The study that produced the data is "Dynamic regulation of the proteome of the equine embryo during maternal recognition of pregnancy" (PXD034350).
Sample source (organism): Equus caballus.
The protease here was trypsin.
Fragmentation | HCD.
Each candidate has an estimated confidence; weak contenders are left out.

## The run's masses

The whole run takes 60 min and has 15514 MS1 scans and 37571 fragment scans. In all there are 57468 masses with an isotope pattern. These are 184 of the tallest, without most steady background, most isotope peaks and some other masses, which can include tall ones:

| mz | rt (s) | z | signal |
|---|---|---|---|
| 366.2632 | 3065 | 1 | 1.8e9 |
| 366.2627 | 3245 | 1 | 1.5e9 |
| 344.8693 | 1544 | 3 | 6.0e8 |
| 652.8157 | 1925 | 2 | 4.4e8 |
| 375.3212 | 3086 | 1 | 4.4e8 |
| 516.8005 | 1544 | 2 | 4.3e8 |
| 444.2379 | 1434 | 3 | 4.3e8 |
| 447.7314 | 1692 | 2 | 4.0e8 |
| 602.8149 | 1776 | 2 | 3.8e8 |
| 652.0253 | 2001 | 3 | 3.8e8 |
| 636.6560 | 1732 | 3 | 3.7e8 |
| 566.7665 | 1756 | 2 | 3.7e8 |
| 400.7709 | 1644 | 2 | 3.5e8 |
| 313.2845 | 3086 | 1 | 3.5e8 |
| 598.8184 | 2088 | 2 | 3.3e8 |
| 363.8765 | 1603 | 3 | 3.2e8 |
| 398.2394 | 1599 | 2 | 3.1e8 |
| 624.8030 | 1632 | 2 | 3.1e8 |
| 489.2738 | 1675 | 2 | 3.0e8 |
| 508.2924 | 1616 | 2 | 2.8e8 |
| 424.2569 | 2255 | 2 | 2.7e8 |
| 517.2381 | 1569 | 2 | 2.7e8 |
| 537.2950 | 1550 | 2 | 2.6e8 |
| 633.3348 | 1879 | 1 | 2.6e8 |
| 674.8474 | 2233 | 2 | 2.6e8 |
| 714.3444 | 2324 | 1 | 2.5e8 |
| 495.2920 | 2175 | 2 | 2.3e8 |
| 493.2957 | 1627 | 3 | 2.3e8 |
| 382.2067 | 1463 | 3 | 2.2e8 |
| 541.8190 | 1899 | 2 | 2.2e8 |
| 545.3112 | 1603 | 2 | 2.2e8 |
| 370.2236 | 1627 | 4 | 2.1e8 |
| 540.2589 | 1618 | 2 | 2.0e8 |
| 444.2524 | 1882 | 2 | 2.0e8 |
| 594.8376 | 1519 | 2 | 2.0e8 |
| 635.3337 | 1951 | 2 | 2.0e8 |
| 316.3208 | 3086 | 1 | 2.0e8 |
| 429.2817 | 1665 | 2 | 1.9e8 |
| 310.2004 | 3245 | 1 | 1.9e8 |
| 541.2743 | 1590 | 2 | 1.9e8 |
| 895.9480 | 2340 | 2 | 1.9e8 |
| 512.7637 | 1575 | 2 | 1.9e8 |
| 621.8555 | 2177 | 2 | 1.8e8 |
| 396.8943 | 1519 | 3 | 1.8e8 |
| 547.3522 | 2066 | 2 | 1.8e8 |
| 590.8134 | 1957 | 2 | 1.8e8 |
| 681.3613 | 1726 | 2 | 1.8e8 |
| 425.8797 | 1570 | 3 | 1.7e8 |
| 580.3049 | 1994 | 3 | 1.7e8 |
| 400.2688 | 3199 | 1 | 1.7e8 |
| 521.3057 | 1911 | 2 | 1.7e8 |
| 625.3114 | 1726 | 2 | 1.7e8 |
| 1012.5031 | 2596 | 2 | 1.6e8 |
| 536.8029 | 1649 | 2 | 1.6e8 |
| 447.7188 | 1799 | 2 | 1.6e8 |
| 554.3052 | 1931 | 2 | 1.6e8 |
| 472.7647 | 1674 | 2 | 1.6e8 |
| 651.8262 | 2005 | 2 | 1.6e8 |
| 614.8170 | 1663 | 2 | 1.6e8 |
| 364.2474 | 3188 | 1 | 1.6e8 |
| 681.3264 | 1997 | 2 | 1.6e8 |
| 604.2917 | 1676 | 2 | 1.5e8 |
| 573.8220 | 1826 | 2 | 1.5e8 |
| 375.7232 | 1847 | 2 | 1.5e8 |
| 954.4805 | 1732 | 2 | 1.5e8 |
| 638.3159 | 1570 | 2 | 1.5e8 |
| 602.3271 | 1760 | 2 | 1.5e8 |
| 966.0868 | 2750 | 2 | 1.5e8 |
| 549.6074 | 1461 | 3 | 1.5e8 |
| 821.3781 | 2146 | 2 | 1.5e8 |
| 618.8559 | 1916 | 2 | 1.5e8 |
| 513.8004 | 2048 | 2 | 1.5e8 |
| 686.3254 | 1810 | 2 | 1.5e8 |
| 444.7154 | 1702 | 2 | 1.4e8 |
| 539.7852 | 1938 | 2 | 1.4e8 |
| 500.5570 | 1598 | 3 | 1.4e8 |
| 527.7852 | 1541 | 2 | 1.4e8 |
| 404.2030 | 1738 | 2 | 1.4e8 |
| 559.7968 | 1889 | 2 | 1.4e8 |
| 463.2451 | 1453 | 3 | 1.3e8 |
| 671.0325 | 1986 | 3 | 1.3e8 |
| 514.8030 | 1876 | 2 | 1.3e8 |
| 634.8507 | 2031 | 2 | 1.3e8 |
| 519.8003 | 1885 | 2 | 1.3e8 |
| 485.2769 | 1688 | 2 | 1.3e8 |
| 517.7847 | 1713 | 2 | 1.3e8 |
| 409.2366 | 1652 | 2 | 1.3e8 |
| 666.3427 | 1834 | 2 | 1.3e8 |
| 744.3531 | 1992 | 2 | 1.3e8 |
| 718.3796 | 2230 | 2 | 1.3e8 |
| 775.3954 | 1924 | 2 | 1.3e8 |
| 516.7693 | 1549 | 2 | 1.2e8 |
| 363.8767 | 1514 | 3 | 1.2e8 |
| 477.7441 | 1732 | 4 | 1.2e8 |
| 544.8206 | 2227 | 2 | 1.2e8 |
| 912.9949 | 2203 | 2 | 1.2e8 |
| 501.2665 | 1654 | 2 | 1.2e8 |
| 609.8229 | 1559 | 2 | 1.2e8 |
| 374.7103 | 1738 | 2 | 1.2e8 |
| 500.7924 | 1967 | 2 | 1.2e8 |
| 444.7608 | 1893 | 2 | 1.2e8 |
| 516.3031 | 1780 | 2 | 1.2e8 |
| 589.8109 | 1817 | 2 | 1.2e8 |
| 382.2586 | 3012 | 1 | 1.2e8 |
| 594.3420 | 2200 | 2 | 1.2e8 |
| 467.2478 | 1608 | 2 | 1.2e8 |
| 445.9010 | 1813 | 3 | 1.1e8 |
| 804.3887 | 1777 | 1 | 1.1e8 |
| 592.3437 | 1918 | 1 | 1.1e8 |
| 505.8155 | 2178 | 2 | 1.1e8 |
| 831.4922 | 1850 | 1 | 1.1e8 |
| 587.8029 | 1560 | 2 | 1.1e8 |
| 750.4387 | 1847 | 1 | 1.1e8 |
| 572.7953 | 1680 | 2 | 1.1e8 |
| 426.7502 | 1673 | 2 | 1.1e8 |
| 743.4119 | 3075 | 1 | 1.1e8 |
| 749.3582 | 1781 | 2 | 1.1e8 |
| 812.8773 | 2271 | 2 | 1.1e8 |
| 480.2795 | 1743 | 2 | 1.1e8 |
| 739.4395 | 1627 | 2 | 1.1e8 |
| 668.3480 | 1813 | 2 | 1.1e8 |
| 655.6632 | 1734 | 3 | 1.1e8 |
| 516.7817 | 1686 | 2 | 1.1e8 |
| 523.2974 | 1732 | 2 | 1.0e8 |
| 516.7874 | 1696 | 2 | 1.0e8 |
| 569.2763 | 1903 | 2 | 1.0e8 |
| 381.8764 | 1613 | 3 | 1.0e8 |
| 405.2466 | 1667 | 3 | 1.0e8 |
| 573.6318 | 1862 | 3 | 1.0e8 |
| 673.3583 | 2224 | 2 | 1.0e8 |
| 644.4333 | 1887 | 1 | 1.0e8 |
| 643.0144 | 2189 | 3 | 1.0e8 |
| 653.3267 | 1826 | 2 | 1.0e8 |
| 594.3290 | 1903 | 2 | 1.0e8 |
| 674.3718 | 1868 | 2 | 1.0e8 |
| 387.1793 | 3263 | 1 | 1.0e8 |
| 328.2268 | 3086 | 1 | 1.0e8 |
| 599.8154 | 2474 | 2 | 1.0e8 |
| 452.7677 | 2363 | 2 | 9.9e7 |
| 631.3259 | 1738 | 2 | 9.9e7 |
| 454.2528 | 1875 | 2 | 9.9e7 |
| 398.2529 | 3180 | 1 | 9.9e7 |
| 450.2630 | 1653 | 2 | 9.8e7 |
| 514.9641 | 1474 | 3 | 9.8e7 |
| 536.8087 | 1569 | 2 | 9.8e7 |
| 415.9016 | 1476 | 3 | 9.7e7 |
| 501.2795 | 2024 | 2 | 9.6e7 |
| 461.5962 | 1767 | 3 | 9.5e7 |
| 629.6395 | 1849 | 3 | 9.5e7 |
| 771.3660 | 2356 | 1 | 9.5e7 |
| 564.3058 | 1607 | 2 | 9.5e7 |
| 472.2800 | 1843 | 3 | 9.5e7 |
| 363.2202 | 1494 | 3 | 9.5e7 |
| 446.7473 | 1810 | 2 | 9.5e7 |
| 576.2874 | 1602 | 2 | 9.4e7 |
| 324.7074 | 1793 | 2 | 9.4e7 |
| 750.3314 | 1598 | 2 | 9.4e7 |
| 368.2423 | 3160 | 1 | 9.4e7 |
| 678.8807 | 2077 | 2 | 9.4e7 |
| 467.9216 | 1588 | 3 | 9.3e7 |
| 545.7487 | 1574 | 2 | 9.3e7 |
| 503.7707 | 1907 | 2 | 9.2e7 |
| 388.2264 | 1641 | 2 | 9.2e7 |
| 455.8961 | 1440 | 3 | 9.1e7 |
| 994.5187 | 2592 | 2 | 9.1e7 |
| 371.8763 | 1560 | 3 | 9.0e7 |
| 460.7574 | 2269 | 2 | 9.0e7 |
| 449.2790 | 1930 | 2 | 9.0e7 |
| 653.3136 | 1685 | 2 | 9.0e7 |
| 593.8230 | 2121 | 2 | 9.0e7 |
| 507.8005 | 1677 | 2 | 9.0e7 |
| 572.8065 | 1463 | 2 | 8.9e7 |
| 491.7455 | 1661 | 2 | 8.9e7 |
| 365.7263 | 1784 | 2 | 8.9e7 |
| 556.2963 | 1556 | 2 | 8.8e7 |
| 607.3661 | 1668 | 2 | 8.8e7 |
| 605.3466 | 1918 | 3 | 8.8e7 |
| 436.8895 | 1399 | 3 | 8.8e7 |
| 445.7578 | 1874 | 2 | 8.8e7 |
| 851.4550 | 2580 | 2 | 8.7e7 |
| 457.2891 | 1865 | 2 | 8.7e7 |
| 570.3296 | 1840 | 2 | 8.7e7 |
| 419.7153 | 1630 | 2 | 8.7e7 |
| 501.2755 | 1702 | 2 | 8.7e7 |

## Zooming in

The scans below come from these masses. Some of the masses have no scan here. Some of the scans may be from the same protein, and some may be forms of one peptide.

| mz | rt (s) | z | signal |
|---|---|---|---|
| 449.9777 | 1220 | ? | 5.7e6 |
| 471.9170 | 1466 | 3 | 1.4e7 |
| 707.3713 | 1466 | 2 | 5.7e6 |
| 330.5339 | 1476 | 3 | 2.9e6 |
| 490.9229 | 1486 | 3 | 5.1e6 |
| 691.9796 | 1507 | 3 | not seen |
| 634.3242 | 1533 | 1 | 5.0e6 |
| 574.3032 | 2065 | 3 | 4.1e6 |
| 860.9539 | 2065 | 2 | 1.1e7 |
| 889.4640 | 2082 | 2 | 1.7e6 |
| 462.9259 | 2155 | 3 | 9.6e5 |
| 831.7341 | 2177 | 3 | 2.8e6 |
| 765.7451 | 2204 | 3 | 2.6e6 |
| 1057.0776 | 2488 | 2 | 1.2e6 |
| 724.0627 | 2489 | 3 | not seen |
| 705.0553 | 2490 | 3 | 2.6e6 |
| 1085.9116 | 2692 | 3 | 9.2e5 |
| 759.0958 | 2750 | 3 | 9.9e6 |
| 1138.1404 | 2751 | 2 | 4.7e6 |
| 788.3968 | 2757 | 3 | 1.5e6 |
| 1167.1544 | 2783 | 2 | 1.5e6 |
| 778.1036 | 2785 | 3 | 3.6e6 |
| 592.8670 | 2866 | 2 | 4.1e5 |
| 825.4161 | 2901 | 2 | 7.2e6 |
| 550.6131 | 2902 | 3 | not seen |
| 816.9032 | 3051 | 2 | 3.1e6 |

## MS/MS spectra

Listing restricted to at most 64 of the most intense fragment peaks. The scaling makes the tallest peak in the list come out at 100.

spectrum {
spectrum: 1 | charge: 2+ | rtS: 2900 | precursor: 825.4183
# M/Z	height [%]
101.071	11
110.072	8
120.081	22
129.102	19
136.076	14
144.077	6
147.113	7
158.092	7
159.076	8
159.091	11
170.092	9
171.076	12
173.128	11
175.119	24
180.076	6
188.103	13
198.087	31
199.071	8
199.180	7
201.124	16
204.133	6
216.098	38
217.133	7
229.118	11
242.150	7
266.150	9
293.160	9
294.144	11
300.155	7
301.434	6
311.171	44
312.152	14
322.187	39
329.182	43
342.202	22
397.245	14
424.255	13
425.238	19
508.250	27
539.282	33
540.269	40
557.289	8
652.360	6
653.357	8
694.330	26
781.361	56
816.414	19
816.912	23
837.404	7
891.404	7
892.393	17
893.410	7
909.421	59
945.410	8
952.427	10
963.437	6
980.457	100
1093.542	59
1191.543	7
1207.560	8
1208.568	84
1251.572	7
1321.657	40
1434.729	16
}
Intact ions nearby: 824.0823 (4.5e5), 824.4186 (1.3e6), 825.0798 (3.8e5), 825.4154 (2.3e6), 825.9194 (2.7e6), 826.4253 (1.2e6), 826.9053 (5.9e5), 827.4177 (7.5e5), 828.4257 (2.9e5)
Call: QSLLDLAQSWGEFR
Confidence: 99%
Could also be: nothing close
Source protein: Branched-chain-amino-acid aminotransferase (BCAT2, A0A9L0TSN4)
Labelled peaks: y1 at 175.119; y2 at 322.187; y4 at 508.250; y5 at 694.330; y6 at 781.361; y7 at 909.421; y8 at 980.457; y9 at 1093.542; y10 at 1208.568; y11 at 1321.657; y12 at 1434.729; b2 at 216.098; b3 at 329.182; b5 at 557.289; y1-NH3 at 158.092; y7-H2O at 891.404; y7-NH3 at 892.393; y8-NH3 at 963.437; y10-NH3 at 1191.543; b2-H2O at 198.087; b2-NH3 at 199.071; b3-H2O at 311.171; b3-NH3 at 312.152; b4-H2O at 424.255; b4-NH3 at 425.238; b5-H2O at 539.282; b5-NH3 at 540.269; b6-H2O at 652.360; a1 at 101.071; a2 at 188.103; prec-H2O++ at 816.414; internal SL-CO at 173.128; internal SL at 201.124; internal LD at 229.118; internal DLA at 300.155; internal LLD at 342.202; Imm-F at 120.081; Imm-W at 159.091; prec-H2O++ isotope at 816.912

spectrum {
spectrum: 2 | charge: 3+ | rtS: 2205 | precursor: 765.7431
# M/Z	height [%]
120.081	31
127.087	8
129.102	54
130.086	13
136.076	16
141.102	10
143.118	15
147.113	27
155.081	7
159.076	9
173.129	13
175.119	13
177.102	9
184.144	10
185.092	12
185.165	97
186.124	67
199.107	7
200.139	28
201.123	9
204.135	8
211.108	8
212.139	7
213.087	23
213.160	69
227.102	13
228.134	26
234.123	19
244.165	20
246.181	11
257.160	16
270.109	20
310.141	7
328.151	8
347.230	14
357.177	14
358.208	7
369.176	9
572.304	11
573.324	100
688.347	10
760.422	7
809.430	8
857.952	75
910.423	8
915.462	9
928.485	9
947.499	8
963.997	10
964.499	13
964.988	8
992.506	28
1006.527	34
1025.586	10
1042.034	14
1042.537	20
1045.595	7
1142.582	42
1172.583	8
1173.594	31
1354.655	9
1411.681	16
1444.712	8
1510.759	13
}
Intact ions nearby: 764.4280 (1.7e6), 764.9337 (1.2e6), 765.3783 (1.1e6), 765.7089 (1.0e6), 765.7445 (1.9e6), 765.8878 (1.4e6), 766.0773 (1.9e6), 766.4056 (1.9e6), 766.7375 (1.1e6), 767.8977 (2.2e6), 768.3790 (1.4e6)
Call: VIVGPDPSLVYRPDVDPETVK
Confidence: 99%
Could also be: nothing close
Source protein: Inositol oxygenase (MIOX, F6VAM9)
Labelled peaks: y1 at 147.113; y2 at 246.181; y3 at 347.230; y5 at 573.324; y6 at 688.347; y14++ at 809.430; y15++ at 857.952; y16++ at 915.462; y17++ at 963.997; y18++ at 992.506; y19++ at 1042.034; b2 at 213.160; y1-H2O at 129.102; y1-NH3 at 130.086; a2 at 185.165; internal GPD at 270.109; internal PDP at 310.141; internal PET at 328.151; internal VGPD at 369.176; Imm-Y at 136.076; y17++ isotope at 964.499; y19++ isotope at 1042.537

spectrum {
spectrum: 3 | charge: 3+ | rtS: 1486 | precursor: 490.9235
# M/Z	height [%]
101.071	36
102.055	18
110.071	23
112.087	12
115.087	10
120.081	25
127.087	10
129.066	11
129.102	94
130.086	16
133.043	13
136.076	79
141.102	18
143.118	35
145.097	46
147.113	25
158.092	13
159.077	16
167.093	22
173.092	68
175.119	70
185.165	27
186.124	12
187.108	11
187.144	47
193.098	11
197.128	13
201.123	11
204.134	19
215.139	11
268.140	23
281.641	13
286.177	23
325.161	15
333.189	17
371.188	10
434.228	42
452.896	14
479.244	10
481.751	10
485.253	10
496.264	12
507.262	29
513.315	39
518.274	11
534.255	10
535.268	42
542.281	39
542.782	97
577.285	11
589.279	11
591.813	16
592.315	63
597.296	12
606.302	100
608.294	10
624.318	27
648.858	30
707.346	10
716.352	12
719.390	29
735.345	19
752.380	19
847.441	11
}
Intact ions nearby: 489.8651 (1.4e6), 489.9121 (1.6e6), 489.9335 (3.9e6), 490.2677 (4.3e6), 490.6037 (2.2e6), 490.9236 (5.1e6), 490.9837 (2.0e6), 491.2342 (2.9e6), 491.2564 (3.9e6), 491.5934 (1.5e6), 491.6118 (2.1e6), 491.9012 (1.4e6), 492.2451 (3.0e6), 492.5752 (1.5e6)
Call: (+57.02)-QRPGQQIATC(+57.02)VR
Confidence: 65%
Could also be: none of these (35%)
Source protein: Cold shock domain-containing protein E1 (CSDE1, F6QY89), if the peptide is right
Labelled peaks: y1 at 175.119; y4 at 535.268; y4++ at 268.140; y5 at 606.302; y6 at 719.390; y7 at 847.441; b4 at 496.264; b5 at 624.318; b6 at 752.380; y5-NH3 at 589.279; b2-NH3 at 325.161; b4-NH3 at 479.244; b6-NH3 at 735.345; a1 at 158.092; prec-NH3+++ at 485.253; internal IAT at 286.177; Imm-Q at 101.071; Imm-R-NH3 at 112.087; Imm-C(cam) at 133.043

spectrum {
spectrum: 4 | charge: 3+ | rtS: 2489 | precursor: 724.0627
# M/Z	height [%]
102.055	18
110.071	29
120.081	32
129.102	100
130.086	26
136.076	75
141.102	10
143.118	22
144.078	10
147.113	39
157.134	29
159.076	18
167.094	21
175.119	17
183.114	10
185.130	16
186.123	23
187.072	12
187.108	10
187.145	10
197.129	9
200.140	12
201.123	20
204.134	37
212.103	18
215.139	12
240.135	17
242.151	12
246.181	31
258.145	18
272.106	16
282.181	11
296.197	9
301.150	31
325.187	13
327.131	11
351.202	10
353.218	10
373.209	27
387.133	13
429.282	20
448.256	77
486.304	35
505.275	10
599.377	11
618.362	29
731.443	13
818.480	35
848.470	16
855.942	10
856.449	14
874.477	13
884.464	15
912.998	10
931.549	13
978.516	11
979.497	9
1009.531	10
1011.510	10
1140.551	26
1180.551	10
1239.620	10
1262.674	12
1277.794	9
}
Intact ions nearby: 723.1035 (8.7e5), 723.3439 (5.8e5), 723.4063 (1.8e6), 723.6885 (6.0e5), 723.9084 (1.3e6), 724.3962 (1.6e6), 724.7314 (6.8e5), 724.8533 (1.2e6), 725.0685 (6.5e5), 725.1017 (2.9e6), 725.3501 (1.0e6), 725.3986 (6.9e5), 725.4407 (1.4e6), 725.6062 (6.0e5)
Call: (+57.02)-KLPNDVTEGEVISLGLPFGK
Confidence: 40%
Could also be: KLPNDVTE(+57.02)GEVISLGLPFGK (10%); KLPND(+57.02)VTEGEVISLGLPFGK (10%); K(+57.02)LPNDVTEGEVISLGLPFGK (5%); none of these (35%)
Source protein: Polypyrimidine tract-binding protein 1 (PTBP1, A0A5F5PM08), if the peptide is right
Labelled peaks for the leading candidate: y1 at 147.113; y2 at 204.134; y3 at 351.202; y4 at 448.256; y6 at 618.362; y7 at 731.443; y8 at 818.480; b1 at 186.123; b9 at 1011.510; b10 at 1140.551; b11 at 1239.620; y1-H2O at 129.102; y1-NH3 at 130.086; y2-NH3 at 187.108; b2-NH3 at 282.181; b2-H2O++ at 141.102; internal SLG-H2O at 240.135; internal SLG at 258.145; internal LPN at 325.187; internal PND at 327.131; Imm-E at 102.055; Imm-F at 120.081

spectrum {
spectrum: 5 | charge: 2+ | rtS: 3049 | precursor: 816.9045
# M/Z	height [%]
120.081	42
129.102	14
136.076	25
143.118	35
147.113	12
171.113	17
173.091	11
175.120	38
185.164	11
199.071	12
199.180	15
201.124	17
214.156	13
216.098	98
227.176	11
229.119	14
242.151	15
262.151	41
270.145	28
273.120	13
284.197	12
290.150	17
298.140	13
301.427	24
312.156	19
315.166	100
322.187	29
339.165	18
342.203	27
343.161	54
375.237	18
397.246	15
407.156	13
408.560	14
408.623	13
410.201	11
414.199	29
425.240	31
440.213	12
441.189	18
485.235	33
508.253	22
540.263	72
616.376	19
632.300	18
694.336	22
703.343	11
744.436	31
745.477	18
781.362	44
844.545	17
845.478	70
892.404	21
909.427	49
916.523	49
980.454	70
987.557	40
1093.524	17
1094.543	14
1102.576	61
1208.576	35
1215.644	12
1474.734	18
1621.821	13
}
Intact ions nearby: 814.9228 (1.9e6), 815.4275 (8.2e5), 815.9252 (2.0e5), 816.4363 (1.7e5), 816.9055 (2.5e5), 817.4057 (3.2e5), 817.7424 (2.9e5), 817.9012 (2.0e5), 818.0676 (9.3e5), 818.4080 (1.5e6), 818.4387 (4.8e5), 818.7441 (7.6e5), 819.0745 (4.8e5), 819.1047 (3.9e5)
Relative to scan 1, the neutral mass is about 17.03 Da lighter. Shared peaks include scan 1's y1, y2, y4, y5, y6, y7, y8 and y10. Moved by the same mass: scan 1's b2 to 199.071, b3 to 312.156, b5 to 540.263.
Call: (-17.03)-QSLLDLAQSWGEFR
Confidence: 99%
Could also be: nothing close
Source protein: Branched-chain-amino-acid aminotransferase (BCAT2, A0A9L0TSN4)
Labelled peaks: y1 at 175.120; y2 at 322.187; y4 at 508.253; y5 at 694.336; y6 at 781.362; y7 at 909.427; y8 at 980.454; y10 at 1208.576; b2 at 199.071; b3 at 312.156; b4 at 425.240; b5 at 540.263; y7-NH3 at 892.404; a4 at 397.246; internal LLD at 342.203; Imm-F at 120.081

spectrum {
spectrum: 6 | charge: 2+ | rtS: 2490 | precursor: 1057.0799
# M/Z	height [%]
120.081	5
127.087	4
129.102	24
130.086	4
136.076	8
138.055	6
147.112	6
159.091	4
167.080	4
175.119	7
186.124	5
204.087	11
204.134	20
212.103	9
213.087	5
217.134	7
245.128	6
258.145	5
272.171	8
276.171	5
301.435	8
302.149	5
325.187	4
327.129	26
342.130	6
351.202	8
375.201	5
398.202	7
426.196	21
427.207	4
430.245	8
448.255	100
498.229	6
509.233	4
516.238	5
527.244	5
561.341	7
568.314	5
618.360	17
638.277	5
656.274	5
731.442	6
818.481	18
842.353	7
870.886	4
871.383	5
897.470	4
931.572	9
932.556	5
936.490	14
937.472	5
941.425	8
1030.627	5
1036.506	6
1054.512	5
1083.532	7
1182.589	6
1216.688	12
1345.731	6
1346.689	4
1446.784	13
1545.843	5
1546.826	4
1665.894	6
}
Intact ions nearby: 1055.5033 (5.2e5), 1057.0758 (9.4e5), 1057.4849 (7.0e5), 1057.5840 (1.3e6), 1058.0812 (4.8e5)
Call: KLPNDVTEGEVISLGLPFGK
Confidence: 99%
Could also be: nothing close
Source protein: Polypyrimidine tract-binding protein 1 (PTBP1, A0A5F5PM08)
Labelled peaks: y1 at 147.112; y2 at 204.134; y3 at 351.202; y4 at 448.255; y5 at 561.341; y6 at 618.360; y7 at 731.442; y8 at 818.481; y9 at 931.572; y10 at 1030.627; y12 at 1216.688; y13 at 1345.731; y14 at 1446.784; y15 at 1545.843; y18++ at 936.490; b5 at 568.314; b8 at 897.470; b10 at 1083.532; b11 at 1182.589; b16 at 1665.894; y1-H2O at 129.102; y1-NH3 at 130.086; y2-H2O at 186.124; y4-H2O at 430.245; b9-NH3 at 937.472; internal PN at 212.103; internal PF-CO at 217.134; internal PF at 245.128; internal SLG at 258.145; internal PFG at 302.149; internal LPN at 325.187; internal PND at 327.129; internal PNDV at 426.196; internal PNDVT at 527.244; Imm-F at 120.081

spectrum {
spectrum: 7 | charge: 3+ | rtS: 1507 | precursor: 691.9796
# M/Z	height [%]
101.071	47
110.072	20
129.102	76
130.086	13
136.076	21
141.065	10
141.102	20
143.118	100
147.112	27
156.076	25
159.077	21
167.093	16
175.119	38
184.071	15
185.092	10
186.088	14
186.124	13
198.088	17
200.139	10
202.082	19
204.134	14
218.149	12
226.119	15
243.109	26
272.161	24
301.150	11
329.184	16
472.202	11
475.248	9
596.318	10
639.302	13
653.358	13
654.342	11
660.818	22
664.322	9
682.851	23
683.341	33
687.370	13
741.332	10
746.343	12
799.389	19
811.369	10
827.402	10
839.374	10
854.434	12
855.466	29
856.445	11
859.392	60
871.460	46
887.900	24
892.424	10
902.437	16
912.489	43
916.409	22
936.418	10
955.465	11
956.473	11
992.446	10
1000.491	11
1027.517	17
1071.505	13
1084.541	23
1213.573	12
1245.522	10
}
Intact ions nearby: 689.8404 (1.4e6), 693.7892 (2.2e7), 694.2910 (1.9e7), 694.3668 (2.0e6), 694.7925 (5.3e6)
Call: (+57.02)-ANNPEQNRLSEC(+57.02)EEQAK
Confidence: 30%
Could also be: ANNPE(+57.02)QNRLSEC(+57.02)EEQAK (10%); none of these (60%)
Source protein: Staphylococcal nuclease domain-containing protein (SND1, F6PZ47), if the peptide is right
Labelled peaks for the leading candidate: y1 at 147.112; y2 at 218.149; y4 at 475.248; y12++ at 746.343; y14++ at 859.392; y15++ at 916.409; b2 at 243.109; y1-H2O at 129.102; y1-NH3 at 130.086; y2-H2O at 200.139; y3-NH3 at 329.184; a1 at 101.071

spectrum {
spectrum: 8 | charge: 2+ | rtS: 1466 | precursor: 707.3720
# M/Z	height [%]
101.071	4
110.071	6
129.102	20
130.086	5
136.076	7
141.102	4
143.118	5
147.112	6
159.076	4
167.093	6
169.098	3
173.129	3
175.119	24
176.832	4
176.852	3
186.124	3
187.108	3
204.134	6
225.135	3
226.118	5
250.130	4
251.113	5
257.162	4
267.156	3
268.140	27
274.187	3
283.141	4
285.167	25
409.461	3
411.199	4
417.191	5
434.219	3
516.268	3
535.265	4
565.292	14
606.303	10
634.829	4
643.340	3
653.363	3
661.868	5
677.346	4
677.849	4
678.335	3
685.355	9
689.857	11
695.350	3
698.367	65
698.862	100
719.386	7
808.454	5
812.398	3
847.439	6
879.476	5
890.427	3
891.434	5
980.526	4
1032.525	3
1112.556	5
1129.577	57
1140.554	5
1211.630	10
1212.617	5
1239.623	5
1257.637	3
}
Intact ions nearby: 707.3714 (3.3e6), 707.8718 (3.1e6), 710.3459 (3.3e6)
Call: QRPGQQIATC(+57.02)VR
Confidence: 99%
Could also be: nothing close
Source protein: Cold shock domain-containing protein E1 (CSDE1, F6QY89)
Labelled peaks: y1 at 175.119; y2 at 274.187; y3 at 434.219; y4 at 535.265; y5 at 606.303; y6 at 719.386; y7 at 847.439; y9 at 1032.525; y10 at 1129.577; y10++ at 565.292; y11++ at 643.340; b2 at 285.167; b6 at 695.350; b8 at 879.476; b9 at 980.526; b10 at 1140.554; b11 at 1239.623; y2-NH3 at 257.162; y3-NH3 at 417.191; y10-NH3 at 1112.556; y11-NH3++ at 634.829; b2-H2O at 267.156; b2-NH3 at 268.140; b6-H2O at 677.346; b6-NH3 at 678.335; a1 at 101.071; a11 at 1211.630; prec-H2O++ at 698.367; prec-NH3++ at 698.862; internal PGQ at 283.141; internal PGQQ at 411.199

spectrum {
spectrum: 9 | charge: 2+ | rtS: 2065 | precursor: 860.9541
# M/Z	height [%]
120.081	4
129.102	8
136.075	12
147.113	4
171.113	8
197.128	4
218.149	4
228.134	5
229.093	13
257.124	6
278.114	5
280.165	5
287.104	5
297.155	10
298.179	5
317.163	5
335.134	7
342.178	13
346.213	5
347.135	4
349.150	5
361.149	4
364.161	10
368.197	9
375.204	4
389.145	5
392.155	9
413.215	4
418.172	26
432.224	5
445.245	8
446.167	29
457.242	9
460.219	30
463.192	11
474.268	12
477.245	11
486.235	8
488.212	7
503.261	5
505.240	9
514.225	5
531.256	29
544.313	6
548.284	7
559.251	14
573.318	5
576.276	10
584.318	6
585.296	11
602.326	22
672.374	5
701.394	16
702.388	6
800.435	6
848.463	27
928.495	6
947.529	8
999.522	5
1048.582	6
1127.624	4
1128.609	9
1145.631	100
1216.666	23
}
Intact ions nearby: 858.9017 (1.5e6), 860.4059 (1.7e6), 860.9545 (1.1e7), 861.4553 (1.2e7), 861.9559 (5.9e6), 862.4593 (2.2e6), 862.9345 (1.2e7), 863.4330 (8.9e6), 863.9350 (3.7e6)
Call: LGGNYAPTVFVQQQAK
Confidence: 99%
Could also be: nothing close
Source protein: Branched-chain-amino-acid aminotransferase (BCAT2, A0A9L0TSN4)
Labelled peaks: y1 at 147.113; y2 at 218.149; y4 at 474.268; y5 at 602.326; y6 at 701.394; y7 at 848.463; y8 at 947.529; y9 at 1048.582; y10 at 1145.631; y10++ at 573.318; y11 at 1216.666; b2 at 171.113; b3 at 228.134; b4 at 342.178; b5 at 505.240; b6 at 576.276; y1-H2O at 129.102; y4-NH3 at 457.242; y5-NH3 at 585.296; y10-H2O at 1127.624; y10-NH3 at 1128.609; b5-NH3 at 488.212; b6-NH3 at 559.251; a5 at 477.245; a6 at 548.284; internal GGN at 229.093; internal QQ at 257.124; internal NY at 278.114; internal GNY at 335.134; internal VFV at 346.213; internal NYA at 349.150; internal FVQ at 375.204; internal GGNY at 392.155; internal PTVF at 445.245; internal FVQQ at 503.261; internal PTVFV at 544.313; internal PTVFVQ at 672.374; Imm-F at 120.081; Imm-Y at 136.075

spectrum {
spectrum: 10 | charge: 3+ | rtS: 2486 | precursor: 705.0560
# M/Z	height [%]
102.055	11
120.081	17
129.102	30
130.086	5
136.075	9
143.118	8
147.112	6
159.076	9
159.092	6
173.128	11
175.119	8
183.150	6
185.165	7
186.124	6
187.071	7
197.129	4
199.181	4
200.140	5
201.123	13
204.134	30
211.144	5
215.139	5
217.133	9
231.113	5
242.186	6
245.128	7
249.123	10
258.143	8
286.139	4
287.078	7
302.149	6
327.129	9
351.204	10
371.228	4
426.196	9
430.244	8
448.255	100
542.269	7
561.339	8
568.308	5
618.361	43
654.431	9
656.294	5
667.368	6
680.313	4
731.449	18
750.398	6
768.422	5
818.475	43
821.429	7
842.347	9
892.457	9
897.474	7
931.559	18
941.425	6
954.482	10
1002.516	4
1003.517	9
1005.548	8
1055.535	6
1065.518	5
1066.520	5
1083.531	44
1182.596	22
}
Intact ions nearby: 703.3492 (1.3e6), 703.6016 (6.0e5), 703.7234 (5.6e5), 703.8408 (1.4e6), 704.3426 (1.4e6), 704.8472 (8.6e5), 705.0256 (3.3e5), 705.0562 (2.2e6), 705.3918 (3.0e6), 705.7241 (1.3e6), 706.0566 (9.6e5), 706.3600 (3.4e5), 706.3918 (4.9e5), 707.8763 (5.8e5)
The same neutral mass as scan 6, at another charge and at about the same time. Shared peaks include that scan's y2, y3, y4, y5, y6, y7, y8 and y9.
Call: KLPNDVTEGEVISLGLPFGK
Confidence: 99%
Could also be: nothing close
Source protein: Polypyrimidine tract-binding protein 1 (PTBP1, A0A5F5PM08)
Labelled peaks: y1 at 147.112; y2 at 204.134; y3 at 351.204; y4 at 448.255; y5 at 561.339; y6 at 618.361; y7 at 731.449; y8 at 818.475; y9 at 931.559; b2 at 242.186; b5 at 568.308; b7 at 768.422; b8 at 897.474; b9 at 954.482; b10 at 1083.531; b10++ at 542.269; b11 at 1182.596; y1-H2O at 129.102; y1-NH3 at 130.086; y2-H2O at 186.124; y4-H2O at 430.244; b10-H2O at 1065.518; a10 at 1055.535; internal EG-CO at 159.076; internal VT-CO at 173.128; internal LP-CO at 183.150; internal EG at 187.071; internal VT at 201.123; internal LP at 211.144; internal PF-CO at 217.133; internal PF at 245.128; internal SLG at 258.143; internal GEV at 286.139; internal PFG at 302.149; internal PND at 327.129; internal ISLG at 371.228; internal PNDV at 426.196; Imm-E at 102.055; Imm-F at 120.081; b10-H2O isotope at 1066.520

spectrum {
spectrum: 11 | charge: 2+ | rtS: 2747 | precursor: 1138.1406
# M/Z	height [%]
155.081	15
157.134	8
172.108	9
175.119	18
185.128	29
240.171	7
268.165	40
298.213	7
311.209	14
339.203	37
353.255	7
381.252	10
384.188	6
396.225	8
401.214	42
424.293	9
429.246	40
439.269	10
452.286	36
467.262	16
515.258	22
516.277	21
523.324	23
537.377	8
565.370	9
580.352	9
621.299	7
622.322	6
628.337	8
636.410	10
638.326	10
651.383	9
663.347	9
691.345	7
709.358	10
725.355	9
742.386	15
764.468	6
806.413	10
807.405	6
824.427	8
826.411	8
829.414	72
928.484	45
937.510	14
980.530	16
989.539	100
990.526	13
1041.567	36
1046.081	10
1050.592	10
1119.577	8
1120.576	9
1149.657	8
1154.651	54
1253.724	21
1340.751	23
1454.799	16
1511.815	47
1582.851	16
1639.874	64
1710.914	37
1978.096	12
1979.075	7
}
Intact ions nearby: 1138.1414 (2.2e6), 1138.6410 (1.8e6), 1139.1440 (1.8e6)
Call: IALPGLAGAGNSVLLVSNLNPER
Confidence: 99%
Could also be: nothing close
Source protein: Polypyrimidine tract-binding protein 1 (PTBP1, A0A5F5PM08)
Labelled peaks: y1 at 175.119; y3 at 401.214; y4 at 515.258; y5 at 628.337; y6 at 742.386; y7 at 829.414; y8 at 928.484; y9 at 1041.567; y10 at 1154.651; y11 at 1253.724; y12 at 1340.751; y13 at 1454.799; y14 at 1511.815; y15 at 1582.851; y16 at 1639.874; y17 at 1710.914; y20++ at 989.539; y21++ at 1046.081; b2 at 185.128; b3 at 298.213; b5 at 452.286; b6 at 565.370; b7 at 636.410; b9 at 764.468; y3-NH3 at 384.188; y6-NH3 at 725.355; y20-H2O++ at 980.530; a2 at 157.134; a5 at 424.293; a6 at 537.377; internal PG at 155.081; internal LPG at 268.165; internal ALPG at 339.203; internal LPGL at 381.252; internal PGLAG at 396.225; internal PGLAGA at 467.262

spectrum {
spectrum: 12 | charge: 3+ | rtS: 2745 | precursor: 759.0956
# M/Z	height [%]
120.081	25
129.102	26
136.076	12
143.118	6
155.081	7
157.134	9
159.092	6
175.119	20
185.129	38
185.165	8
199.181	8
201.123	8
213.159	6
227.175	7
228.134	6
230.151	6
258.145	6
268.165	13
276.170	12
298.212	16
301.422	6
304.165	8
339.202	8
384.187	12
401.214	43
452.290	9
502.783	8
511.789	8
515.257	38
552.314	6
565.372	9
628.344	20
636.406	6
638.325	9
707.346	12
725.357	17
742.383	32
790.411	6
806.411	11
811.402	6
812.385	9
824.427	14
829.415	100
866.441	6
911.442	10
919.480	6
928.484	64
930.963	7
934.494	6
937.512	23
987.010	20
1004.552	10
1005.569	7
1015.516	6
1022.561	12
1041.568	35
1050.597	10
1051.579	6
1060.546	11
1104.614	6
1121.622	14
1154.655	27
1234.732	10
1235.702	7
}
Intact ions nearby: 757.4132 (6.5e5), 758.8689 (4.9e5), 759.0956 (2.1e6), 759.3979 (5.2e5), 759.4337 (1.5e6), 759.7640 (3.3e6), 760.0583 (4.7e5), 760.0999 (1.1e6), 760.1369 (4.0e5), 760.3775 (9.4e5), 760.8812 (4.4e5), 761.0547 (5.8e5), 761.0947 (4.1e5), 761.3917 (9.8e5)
The same neutral mass as scan 11, at another charge and at about the same time. Recurring here: scan 11's y3, y4, y5, y6, y7, y8, y9 and y10.
Call: IALPGLAGAGNSVLLVSNLNPER
Confidence: 99%
Could also be: nothing close
Source protein: Polypyrimidine tract-binding protein 1 (PTBP1, A0A5F5PM08)
Labelled peaks: y1 at 175.119; y2 at 304.165; y3 at 401.214; y4 at 515.257; y5 at 628.344; y6 at 742.383; y7 at 829.415; y8 at 928.484; y9 at 1041.568; y10 at 1154.655; b2 at 185.129; b3 at 298.212; b5 at 452.290; b6 at 565.372; b7 at 636.406; b12 at 1022.561; b13 at 1121.622; y3-NH3 at 384.187; y6-NH3 at 725.357; y7-H2O at 811.402; y7-NH3 at 812.385; y11-H2O at 1235.702; b12-H2O at 1004.552; b13-NH3 at 1104.614; a2 at 157.134; internal PG at 155.081; internal VL-CO at 185.165; internal LL-CO at 199.181; internal VL at 213.159; internal LL at 227.175; internal NL at 228.134; internal LPG at 268.165; internal ALPG at 339.202

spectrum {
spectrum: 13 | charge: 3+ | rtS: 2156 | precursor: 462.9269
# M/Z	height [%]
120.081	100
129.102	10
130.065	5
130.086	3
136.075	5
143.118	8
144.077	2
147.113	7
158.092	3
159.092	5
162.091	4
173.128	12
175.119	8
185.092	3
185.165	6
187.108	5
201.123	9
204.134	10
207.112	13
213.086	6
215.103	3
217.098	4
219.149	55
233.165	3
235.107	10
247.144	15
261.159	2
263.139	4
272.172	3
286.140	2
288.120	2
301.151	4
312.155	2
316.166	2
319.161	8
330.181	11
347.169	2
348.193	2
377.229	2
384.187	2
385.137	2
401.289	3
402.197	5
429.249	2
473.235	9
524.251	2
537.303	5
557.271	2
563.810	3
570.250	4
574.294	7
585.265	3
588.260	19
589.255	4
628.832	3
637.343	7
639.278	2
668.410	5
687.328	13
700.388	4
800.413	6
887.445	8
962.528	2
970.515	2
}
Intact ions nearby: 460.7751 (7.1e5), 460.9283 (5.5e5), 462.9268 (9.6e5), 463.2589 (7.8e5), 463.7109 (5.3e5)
Call: LFRPWLNID(+57.02)R
Confidence: 75%
Could also be: none of these (25%)
Source protein: Branched-chain-amino-acid aminotransferase (BCAT2, A0A9L0TSN4), if the peptide is right
Labelled peaks: y1 at 175.119; y2 at 347.169; y4 at 574.294; y7 at 970.515; y8++ at 563.810; y9++ at 637.343; b2 at 261.159; b5 at 700.388; y1-NH3 at 158.092; y4-NH3 at 557.271; y9-NH3++ at 628.832; a2 at 233.165; Imm-F at 120.081; Imm-W at 159.092

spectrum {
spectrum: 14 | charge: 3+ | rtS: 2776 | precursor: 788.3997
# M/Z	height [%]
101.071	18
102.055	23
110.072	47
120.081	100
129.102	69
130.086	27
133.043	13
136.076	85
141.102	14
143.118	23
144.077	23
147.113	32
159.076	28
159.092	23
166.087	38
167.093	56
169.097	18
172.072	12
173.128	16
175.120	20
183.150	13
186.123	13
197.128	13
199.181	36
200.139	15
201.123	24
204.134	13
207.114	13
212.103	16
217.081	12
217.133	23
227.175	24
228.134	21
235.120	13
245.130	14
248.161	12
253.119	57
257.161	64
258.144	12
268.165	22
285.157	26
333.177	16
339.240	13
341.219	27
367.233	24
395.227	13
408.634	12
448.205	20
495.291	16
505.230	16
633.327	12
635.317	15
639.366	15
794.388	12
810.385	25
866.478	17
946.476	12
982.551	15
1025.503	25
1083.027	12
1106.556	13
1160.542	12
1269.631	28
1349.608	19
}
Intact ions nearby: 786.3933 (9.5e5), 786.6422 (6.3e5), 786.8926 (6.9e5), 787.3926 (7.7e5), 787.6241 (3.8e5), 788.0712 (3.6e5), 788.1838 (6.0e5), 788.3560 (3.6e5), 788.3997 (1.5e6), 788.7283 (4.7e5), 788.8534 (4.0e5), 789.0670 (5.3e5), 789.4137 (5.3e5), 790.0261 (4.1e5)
Call: NLPGLVQEGE(+57.02)PFSEEATLFTK
Confidence: 15%
Could also be: NLPGLVQE(+57.02)GEPFSEEATLFTK (15%); none of these (70%)
Source protein: Staphylococcal nuclease domain-containing protein (SND1, F6PZ47), if the peptide is right
Labelled peaks for the leading candidate: y1 at 147.113; y2 at 248.161; y3 at 395.227; y9 at 1025.503; y11 at 1269.631; y11++ at 635.317; b2 at 228.134; b5 at 495.291; y1-H2O at 129.102; y1-NH3 at 130.086; a2 at 200.139; Imm-Q at 101.071; Imm-E at 102.055; Imm-F at 120.081

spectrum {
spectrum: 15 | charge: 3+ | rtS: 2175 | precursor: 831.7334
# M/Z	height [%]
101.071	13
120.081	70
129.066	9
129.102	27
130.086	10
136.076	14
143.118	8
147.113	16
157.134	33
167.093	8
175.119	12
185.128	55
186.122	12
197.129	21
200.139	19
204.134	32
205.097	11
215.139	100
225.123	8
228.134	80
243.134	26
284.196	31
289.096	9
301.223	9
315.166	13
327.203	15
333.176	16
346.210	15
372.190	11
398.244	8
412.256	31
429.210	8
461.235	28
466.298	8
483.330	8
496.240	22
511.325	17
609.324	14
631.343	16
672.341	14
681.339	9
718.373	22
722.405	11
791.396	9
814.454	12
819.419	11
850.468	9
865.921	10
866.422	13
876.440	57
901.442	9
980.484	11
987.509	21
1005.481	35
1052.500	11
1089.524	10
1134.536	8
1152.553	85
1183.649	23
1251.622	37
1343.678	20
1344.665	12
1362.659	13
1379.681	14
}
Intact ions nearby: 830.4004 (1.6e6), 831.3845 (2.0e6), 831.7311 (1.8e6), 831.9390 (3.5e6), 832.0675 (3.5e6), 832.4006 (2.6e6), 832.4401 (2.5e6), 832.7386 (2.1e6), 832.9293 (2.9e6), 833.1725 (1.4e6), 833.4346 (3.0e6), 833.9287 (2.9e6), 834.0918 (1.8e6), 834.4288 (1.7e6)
Call: EIFGSGTAC(+57.02)QVC(+57.02)PVHQILYEGK
Confidence: 99%
Could also be: nothing close
Source protein: Branched-chain-amino-acid aminotransferase (BCAT2, A0A9L0TSN4)
Labelled peaks: y1 at 147.113; y2 at 204.134; y3 at 333.176; y3++ at 167.093; y4 at 496.240; y5 at 609.324; y6 at 722.405; y7 at 850.468; y10 at 1183.649; y11 at 1343.678; y11++ at 672.341; y14++ at 865.921; y15++ at 901.442; y17++ at 980.484; y19++ at 1052.500; b2 at 243.134; y1-H2O at 129.102; y1-NH3 at 130.086; y2-H2O at 186.122; y3-H2O at 315.166; b2-H2O at 225.123; b3-H2O at 372.190; b4-H2O at 429.210; a2 at 215.139; Imm-Q at 101.071; Imm-F at 120.081; Imm-Y at 136.076; y14++ isotope at 866.422

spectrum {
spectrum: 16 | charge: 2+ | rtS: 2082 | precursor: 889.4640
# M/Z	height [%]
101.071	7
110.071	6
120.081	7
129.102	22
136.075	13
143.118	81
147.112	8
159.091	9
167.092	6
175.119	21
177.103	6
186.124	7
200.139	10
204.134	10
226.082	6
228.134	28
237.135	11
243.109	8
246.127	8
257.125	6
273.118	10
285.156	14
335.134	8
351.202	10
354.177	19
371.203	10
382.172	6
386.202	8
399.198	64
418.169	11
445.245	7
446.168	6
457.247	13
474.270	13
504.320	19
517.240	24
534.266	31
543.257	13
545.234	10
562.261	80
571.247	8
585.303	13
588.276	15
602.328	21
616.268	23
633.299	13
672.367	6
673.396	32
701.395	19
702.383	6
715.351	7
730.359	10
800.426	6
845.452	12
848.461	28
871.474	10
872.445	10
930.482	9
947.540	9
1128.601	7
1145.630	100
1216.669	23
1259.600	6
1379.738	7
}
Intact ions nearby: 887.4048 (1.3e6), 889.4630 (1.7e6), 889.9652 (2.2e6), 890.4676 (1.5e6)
Relative to scan 9, this peptide measures about 57.02 Da heavier. The peaks in common include that scan's y1, y4, y5, y6, y7, y8, y10 and y11. Shifted by that mass: that scan's b2 to 228.134, b3 to 285.156, b4 to 399.198, b5 to 562.261, b6 to 633.299.
Call: (+57.02)-LGGNYAPTVFVQQQAK
Confidence: 70%
Could also be: none of these (30%)
Source protein: Branched-chain-amino-acid aminotransferase (BCAT2, A0A9L0TSN4), if the peptide is right
Labelled peaks: y1 at 147.112; y4 at 474.270; y5 at 602.328; y6 at 701.395; y7 at 848.461; y8 at 947.540; y10 at 1145.630; y11 at 1216.669; y12 at 1379.738; b2 at 228.134; b3 at 285.156; b4 at 399.198; b5 at 562.261; b6 at 633.299; b7 at 730.359; b9 at 930.482; y1-H2O at 129.102; y4-NH3 at 457.247; y5-NH3 at 585.303; y10-NH3 at 1128.601; b4-NH3 at 382.172; b5-NH3 at 545.234; b6-NH3 at 616.268; a1 at 143.118; a2 at 200.139; a4 at 371.203; a5 at 534.266; internal QQ at 257.125; internal GNY at 335.134; internal PTVF at 445.245; internal PTVFVQ at 672.367; Imm-Q at 101.071; Imm-F at 120.081; Imm-Y at 136.075

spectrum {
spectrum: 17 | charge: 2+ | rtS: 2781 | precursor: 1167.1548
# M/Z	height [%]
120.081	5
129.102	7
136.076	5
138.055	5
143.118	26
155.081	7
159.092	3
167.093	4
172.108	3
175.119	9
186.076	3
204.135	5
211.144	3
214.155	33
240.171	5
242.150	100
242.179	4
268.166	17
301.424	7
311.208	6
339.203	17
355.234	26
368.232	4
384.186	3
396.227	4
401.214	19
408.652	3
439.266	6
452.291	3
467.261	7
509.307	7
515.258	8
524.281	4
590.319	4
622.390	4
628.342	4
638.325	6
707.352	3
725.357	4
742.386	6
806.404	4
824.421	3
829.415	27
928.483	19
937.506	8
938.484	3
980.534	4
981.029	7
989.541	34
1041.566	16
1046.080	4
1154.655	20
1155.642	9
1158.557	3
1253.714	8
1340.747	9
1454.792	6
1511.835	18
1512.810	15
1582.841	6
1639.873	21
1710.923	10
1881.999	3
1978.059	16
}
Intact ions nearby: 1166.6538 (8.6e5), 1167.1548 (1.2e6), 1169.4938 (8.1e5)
Call: IALPDLAGAGNSVLLVSNLNPER
Confidence: 90%
Could also be: nothing close
Source protein: a variant or close relative of Polypyrimidine tract-binding protein 1 (PTBP1, A0A5F5PM08)
Labelled peaks: y1 at 175.119; y3 at 401.214; y4 at 515.258; y5 at 628.342; y6 at 742.386; y7 at 829.415; y8 at 928.483; y9 at 1041.566; y10 at 1154.655; y11 at 1253.714; y12 at 1340.747; y13 at 1454.792; y14 at 1511.835; y15 at 1582.841; y16 at 1639.873; y17 at 1710.923; y3-NH3 at 384.186; y6-NH3 at 725.357; internal LAG at 242.150

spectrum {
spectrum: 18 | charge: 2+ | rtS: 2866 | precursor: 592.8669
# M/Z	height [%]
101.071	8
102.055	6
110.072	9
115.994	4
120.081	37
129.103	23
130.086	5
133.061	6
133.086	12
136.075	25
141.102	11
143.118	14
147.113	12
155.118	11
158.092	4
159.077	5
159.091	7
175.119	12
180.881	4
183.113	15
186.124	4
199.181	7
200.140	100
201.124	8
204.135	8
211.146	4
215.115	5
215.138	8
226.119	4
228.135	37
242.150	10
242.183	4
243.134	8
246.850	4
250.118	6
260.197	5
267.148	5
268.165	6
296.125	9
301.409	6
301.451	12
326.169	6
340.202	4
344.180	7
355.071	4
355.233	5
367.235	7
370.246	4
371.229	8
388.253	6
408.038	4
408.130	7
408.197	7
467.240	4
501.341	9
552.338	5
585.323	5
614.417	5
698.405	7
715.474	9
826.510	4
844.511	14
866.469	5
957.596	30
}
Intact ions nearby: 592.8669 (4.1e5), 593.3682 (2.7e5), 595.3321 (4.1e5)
Call: NILETLLQIK
Confidence: 99%
Could also be: nothing close
Source protein: Mitochondrial ribosomal protein S35 (MRPS35, A0A9L0SMG2)
Labelled peaks: y1 at 147.113; y2 at 260.197; y3 at 388.253; y4 at 501.341; y5 at 614.417; y6 at 715.474; y7 at 844.511; y8 at 957.596; b2 at 228.135; y1-H2O at 129.103; y1-NH3 at 130.086; y3-H2O at 370.246; y3-NH3 at 371.229; y7-H2O at 826.510; a2 at 200.140; internal LET-H2O at 326.169; internal LET at 344.180; internal LLQ at 355.233; Imm-Q at 101.071; Imm-E at 102.055

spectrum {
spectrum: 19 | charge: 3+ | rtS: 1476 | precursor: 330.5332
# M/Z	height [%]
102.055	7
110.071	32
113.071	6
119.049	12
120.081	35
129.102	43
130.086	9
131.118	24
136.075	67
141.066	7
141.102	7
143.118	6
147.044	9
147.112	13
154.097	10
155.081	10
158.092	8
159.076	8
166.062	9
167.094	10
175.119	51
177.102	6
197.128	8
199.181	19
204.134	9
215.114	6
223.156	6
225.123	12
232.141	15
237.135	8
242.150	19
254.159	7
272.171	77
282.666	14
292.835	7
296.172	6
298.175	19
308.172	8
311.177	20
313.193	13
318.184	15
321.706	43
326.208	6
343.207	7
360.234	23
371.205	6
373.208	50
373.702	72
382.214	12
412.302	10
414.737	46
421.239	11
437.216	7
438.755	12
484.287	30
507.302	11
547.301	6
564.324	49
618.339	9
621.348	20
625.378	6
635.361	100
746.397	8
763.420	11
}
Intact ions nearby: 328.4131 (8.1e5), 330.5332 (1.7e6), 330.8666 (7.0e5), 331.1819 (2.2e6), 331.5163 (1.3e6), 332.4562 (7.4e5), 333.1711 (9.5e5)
Call: ILQAGFK(+57.02)R
Confidence: 75%
Could also be: none of these (25%)
Source protein: Microtubule-associated protein RP/EB family member 1 (MAPRE1, A0A3Q2KTH0), if the peptide is right
Labelled peaks: y1 at 175.119; y2 at 360.234; y3 at 507.302; y4 at 564.324; y4++ at 282.666; y5 at 635.361; y5++ at 318.184; y6 at 763.420; y6++ at 382.214; y7++ at 438.755; y1-NH3 at 158.092; y2-NH3 at 343.207; y4-NH3 at 547.301; y5-NH3 at 618.339; y6-NH3 at 746.397; y6-NH3++ at 373.702; a2 at 199.181; Imm-F at 120.081

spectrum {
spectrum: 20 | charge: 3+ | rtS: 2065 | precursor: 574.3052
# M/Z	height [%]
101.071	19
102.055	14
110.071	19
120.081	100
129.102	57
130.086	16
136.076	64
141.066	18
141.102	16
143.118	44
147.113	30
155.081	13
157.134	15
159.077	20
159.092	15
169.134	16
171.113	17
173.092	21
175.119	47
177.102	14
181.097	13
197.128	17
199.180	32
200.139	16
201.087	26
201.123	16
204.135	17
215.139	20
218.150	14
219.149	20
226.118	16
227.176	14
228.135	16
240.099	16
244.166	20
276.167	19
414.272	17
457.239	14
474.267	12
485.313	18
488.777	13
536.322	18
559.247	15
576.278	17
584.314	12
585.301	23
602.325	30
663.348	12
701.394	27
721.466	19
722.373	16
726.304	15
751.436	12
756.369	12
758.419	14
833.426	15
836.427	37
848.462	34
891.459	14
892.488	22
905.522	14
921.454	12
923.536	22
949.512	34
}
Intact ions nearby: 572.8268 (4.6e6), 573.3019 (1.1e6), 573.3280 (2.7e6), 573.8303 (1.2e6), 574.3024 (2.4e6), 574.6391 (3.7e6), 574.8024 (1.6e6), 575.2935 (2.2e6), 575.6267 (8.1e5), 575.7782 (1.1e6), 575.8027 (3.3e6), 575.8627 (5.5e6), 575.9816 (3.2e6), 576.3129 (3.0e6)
The same neutral mass as scan 9, in a different charge state and at about the same time. Recurring here: that scan's b3, b6, y1, y2, y4, y5, y6 and y7.
Call: LGGNYAPTVFVQQQAK
Confidence: 99%
Could also be: nothing close
Source protein: Branched-chain-amino-acid aminotransferase (BCAT2, A0A9L0TSN4)
Labelled peaks: y1 at 147.113; y2 at 218.150; y4 at 474.267; y5 at 602.325; y6 at 701.394; y7 at 848.462; b2 at 171.113; b3 at 228.135; b6 at 576.278; y1-H2O at 129.102; y1-NH3 at 130.086; y2-NH3 at 201.123; y4-NH3 at 457.239; y5-NH3 at 585.301; b6-NH3 at 559.247; b8-H2O at 756.369; a2 at 143.118; a3 at 200.139; Imm-Q at 101.071; Imm-F at 120.081; Imm-Y at 136.076

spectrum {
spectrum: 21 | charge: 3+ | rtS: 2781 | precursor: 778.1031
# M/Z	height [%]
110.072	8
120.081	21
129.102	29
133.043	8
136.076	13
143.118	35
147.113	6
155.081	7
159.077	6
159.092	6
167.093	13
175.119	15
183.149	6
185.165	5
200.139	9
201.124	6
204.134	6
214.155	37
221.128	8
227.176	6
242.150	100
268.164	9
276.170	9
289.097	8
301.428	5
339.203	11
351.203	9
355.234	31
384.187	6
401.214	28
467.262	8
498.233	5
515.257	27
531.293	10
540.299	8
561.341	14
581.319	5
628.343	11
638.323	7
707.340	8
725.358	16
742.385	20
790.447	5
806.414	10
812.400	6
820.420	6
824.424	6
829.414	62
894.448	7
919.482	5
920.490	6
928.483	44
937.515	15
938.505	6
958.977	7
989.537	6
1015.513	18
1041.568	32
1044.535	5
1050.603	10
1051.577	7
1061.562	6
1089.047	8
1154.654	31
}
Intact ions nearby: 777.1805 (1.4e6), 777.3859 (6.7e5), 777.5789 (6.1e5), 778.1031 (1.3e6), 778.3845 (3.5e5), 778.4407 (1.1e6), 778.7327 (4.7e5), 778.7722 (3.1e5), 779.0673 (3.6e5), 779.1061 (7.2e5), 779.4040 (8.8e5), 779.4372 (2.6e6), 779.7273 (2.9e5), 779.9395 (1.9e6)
Compared with scan 11, this peptide measures about 57.02 Da heavier. Recurring here: that scan's y4, y5, y6, y7, y8, y9, y10 and y20++. Moved by the same mass: scan 11's b2 to 242.150, b3 to 355.234.
Call: (+57.02)-IALPGLAGAGNSVLLVSNLNPER
Confidence: 70%
Could also be: none of these (30%)
Source protein: Polypyrimidine tract-binding protein 1 (PTBP1, A0A5F5PM08), if the peptide is right
Labelled peaks: y1 at 175.119; y3 at 401.214; y4 at 515.257; y5 at 628.343; y6 at 742.385; y7 at 829.414; y8 at 928.483; y9 at 1041.568; y10 at 1154.654; y20++ at 989.537; b2 at 242.150; b3 at 355.234; y3-NH3 at 384.187; y4-NH3 at 498.233; y6-NH3 at 725.358; a1 at 143.118; a2 at 214.155; internal PG at 155.081; internal LL at 227.176; internal LPG at 268.164; internal ALPG at 339.203; internal PGLAGA at 467.262

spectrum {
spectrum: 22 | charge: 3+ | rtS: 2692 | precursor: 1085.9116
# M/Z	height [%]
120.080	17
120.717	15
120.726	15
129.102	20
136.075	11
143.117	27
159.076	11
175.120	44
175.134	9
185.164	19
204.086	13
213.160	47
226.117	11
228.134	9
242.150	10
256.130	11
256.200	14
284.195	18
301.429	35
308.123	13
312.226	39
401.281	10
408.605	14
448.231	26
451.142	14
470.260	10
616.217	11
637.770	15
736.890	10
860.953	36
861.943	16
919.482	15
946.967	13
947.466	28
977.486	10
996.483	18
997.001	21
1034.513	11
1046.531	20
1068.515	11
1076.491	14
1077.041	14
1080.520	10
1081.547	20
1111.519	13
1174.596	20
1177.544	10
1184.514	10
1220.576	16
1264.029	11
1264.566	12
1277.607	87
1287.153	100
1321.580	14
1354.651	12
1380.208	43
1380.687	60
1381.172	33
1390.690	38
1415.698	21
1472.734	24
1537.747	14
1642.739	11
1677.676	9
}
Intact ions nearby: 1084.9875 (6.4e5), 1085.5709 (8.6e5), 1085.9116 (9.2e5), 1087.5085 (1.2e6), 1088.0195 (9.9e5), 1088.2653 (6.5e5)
Call: VLVLAGEPQWAVVGDTFPVGC(+57.02)RPQASVVFR at M+1
Confidence: 90%
Could also be: nothing close
Source protein: Inositol oxygenase (MIOX, F6VAM9)
Labelled peaks: y1 at 175.120; y13++ at 736.890; y15++ at 860.953; y17++ at 946.967; y20++ at 1081.547; y21++ at 1174.596; y23++ at 1287.153; y25++ at 1380.208; y26++ at 1415.698; b2 at 213.160; b3 at 312.226; a2 at 185.164; internal LAG at 242.150; internal VLA at 284.195; Imm-F at 120.080; y17++ isotope at 947.466

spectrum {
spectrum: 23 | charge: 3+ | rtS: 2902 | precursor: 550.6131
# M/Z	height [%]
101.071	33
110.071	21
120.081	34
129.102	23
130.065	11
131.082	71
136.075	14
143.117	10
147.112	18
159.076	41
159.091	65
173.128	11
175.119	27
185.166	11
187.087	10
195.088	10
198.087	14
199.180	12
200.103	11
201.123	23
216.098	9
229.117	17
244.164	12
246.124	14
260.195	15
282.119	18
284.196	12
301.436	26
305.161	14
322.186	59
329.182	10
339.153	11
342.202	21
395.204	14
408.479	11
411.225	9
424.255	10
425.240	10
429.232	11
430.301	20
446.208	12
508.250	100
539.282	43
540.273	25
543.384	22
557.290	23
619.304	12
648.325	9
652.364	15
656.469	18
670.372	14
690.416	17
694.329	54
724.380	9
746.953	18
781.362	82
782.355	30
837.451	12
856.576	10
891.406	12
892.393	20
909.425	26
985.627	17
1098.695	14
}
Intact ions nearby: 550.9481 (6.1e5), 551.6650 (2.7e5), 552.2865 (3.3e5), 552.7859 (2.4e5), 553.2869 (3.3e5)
The same neutral mass as scan 1, in a different charge state and at about the same time. Shared peaks include that scan's b3, b5, y1, y2, y4, y5, y6 and y7.
Call: QSLLDLAQSWGEFR
Confidence: 99%
Could also be: nothing close
Source protein: Branched-chain-amino-acid aminotransferase (BCAT2, A0A9L0TSN4)
Labelled peaks: y1 at 175.119; y2 at 322.186; y4 at 508.250; y5 at 694.329; y6 at 781.362; y7 at 909.425; b2 at 216.098; b3 at 329.182; b5 at 557.290; b6 at 670.372; y2-NH3 at 305.161; y5-NH3++ at 339.153; y7-H2O at 891.406; y7-NH3 at 892.393; y7-H2O++ at 446.208; b2-H2O at 198.087; b4-H2O at 424.255; b4-NH3 at 425.240; b5-H2O at 539.282; b5-NH3 at 540.273; b6-H2O at 652.364; b7-NH3 at 724.380; a1 at 101.071; internal SL-CO at 173.128; internal AQ at 200.103; internal SL at 201.123; internal LD at 229.117; internal LLD at 342.202; internal SLLD at 429.232; Imm-F at 120.081; Imm-W at 159.091
Probably mixed in: SALSGHLETVILGLLK (3+, m/z 551.00): y1 at 147.112; b2 at 159.076; y2 at 260.195; y4 at 430.301; y5 at 543.384; y6 at 656.469; y9 at 985.627

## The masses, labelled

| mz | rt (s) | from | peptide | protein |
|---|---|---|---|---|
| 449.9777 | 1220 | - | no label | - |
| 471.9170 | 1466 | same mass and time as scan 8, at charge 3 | QRPGQQIATC(+57.02)VR | CSDE1 |
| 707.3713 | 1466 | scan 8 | QRPGQQIATC(+57.02)VR | CSDE1 |
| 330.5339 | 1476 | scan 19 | ILQAGFK(+57.02)R (uncertain) | MAPRE1, if the peptide is right |
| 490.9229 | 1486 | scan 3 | (+57.02)-QRPGQQIATC(+57.02)VR (uncertain) | CSDE1, if the peptide is right |
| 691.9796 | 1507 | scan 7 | (+57.02)-ANNPEQNRLSEC(+57.02)EEQAK (only a guess) | SND1, if the peptide is right |
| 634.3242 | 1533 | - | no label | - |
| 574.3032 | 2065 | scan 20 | LGGNYAPTVFVQQQAK | BCAT2 |
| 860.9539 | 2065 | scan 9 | LGGNYAPTVFVQQQAK | BCAT2 |
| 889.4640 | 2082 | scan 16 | (+57.02)-LGGNYAPTVFVQQQAK (uncertain) | BCAT2, if the peptide is right |
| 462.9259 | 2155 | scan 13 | LFRPWLNID(+57.02)R (uncertain) | BCAT2, if the peptide is right |
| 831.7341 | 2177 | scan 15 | EIFGSGTAC(+57.02)QVC(+57.02)PVHQILYEGK | BCAT2 |
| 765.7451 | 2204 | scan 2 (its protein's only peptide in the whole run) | VIVGPDPSLVYRPDVDPETVK | MIOX (rests on one peptide) |
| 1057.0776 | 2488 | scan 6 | KLPNDVTEGEVISLGLPFGK | PTBP1 |
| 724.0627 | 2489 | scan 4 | (+57.02)-KLPNDVTEGEVISLGLPFGK (only a guess) | PTBP1, if the peptide is right |
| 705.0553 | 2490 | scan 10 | KLPNDVTEGEVISLGLPFGK | PTBP1 |
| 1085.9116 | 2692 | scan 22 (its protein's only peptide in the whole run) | VLVLAGEPQWAVVGDTFPVGC(+57.02)RPQASVVFR at M+1 | MIOX (rests on one peptide) |
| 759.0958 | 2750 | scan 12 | IALPGLAGAGNSVLLVSNLNPER | PTBP1 |
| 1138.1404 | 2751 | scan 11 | IALPGLAGAGNSVLLVSNLNPER | PTBP1 |
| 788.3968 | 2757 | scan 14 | NLPGLVQEGE(+57.02)PFSEEATLFTK (only a guess) | SND1, if the peptide is right |
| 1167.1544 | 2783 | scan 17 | IALPDLAGAGNSVLLVSNLNPER | a variant or close relative of PTBP1 |
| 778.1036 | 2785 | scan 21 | (+57.02)-IALPGLAGAGNSVLLVSNLNPER (uncertain) | PTBP1, if the peptide is right |
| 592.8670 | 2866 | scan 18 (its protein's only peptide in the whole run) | NILETLLQIK | MRPS35 (rests on one peptide) |
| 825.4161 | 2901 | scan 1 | QSLLDLAQSWGEFR | BCAT2 |
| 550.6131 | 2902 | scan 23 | QSLLDLAQSWGEFR | BCAT2 |
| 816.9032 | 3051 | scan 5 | (-17.03)-QSLLDLAQSWGEFR | BCAT2 |

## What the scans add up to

- Scans 1, 5, 9, 15, 20 and 23: 3 peptides of Branched-chain-amino-acid aminotransferase (BCAT2, A0A9L0TSN4). These scans cover residues 290-305, 359-372 and 394-415 of its 452 residues. Scans 13 and 16 may belong here too.
- Scans 2 and 22: 2 peptides of Inositol oxygenase (MIOX, F6VAM9). These scans cover residues 3-23 and 128-157 of its 285 residues.
- Scans 6, 10, 11, 12 and 17: 3 peptides of Polypyrimidine tract-binding protein 1 (PTBP1, A0A5F5PM08) or of its close relatives. Scans 4 and 21 may belong here too.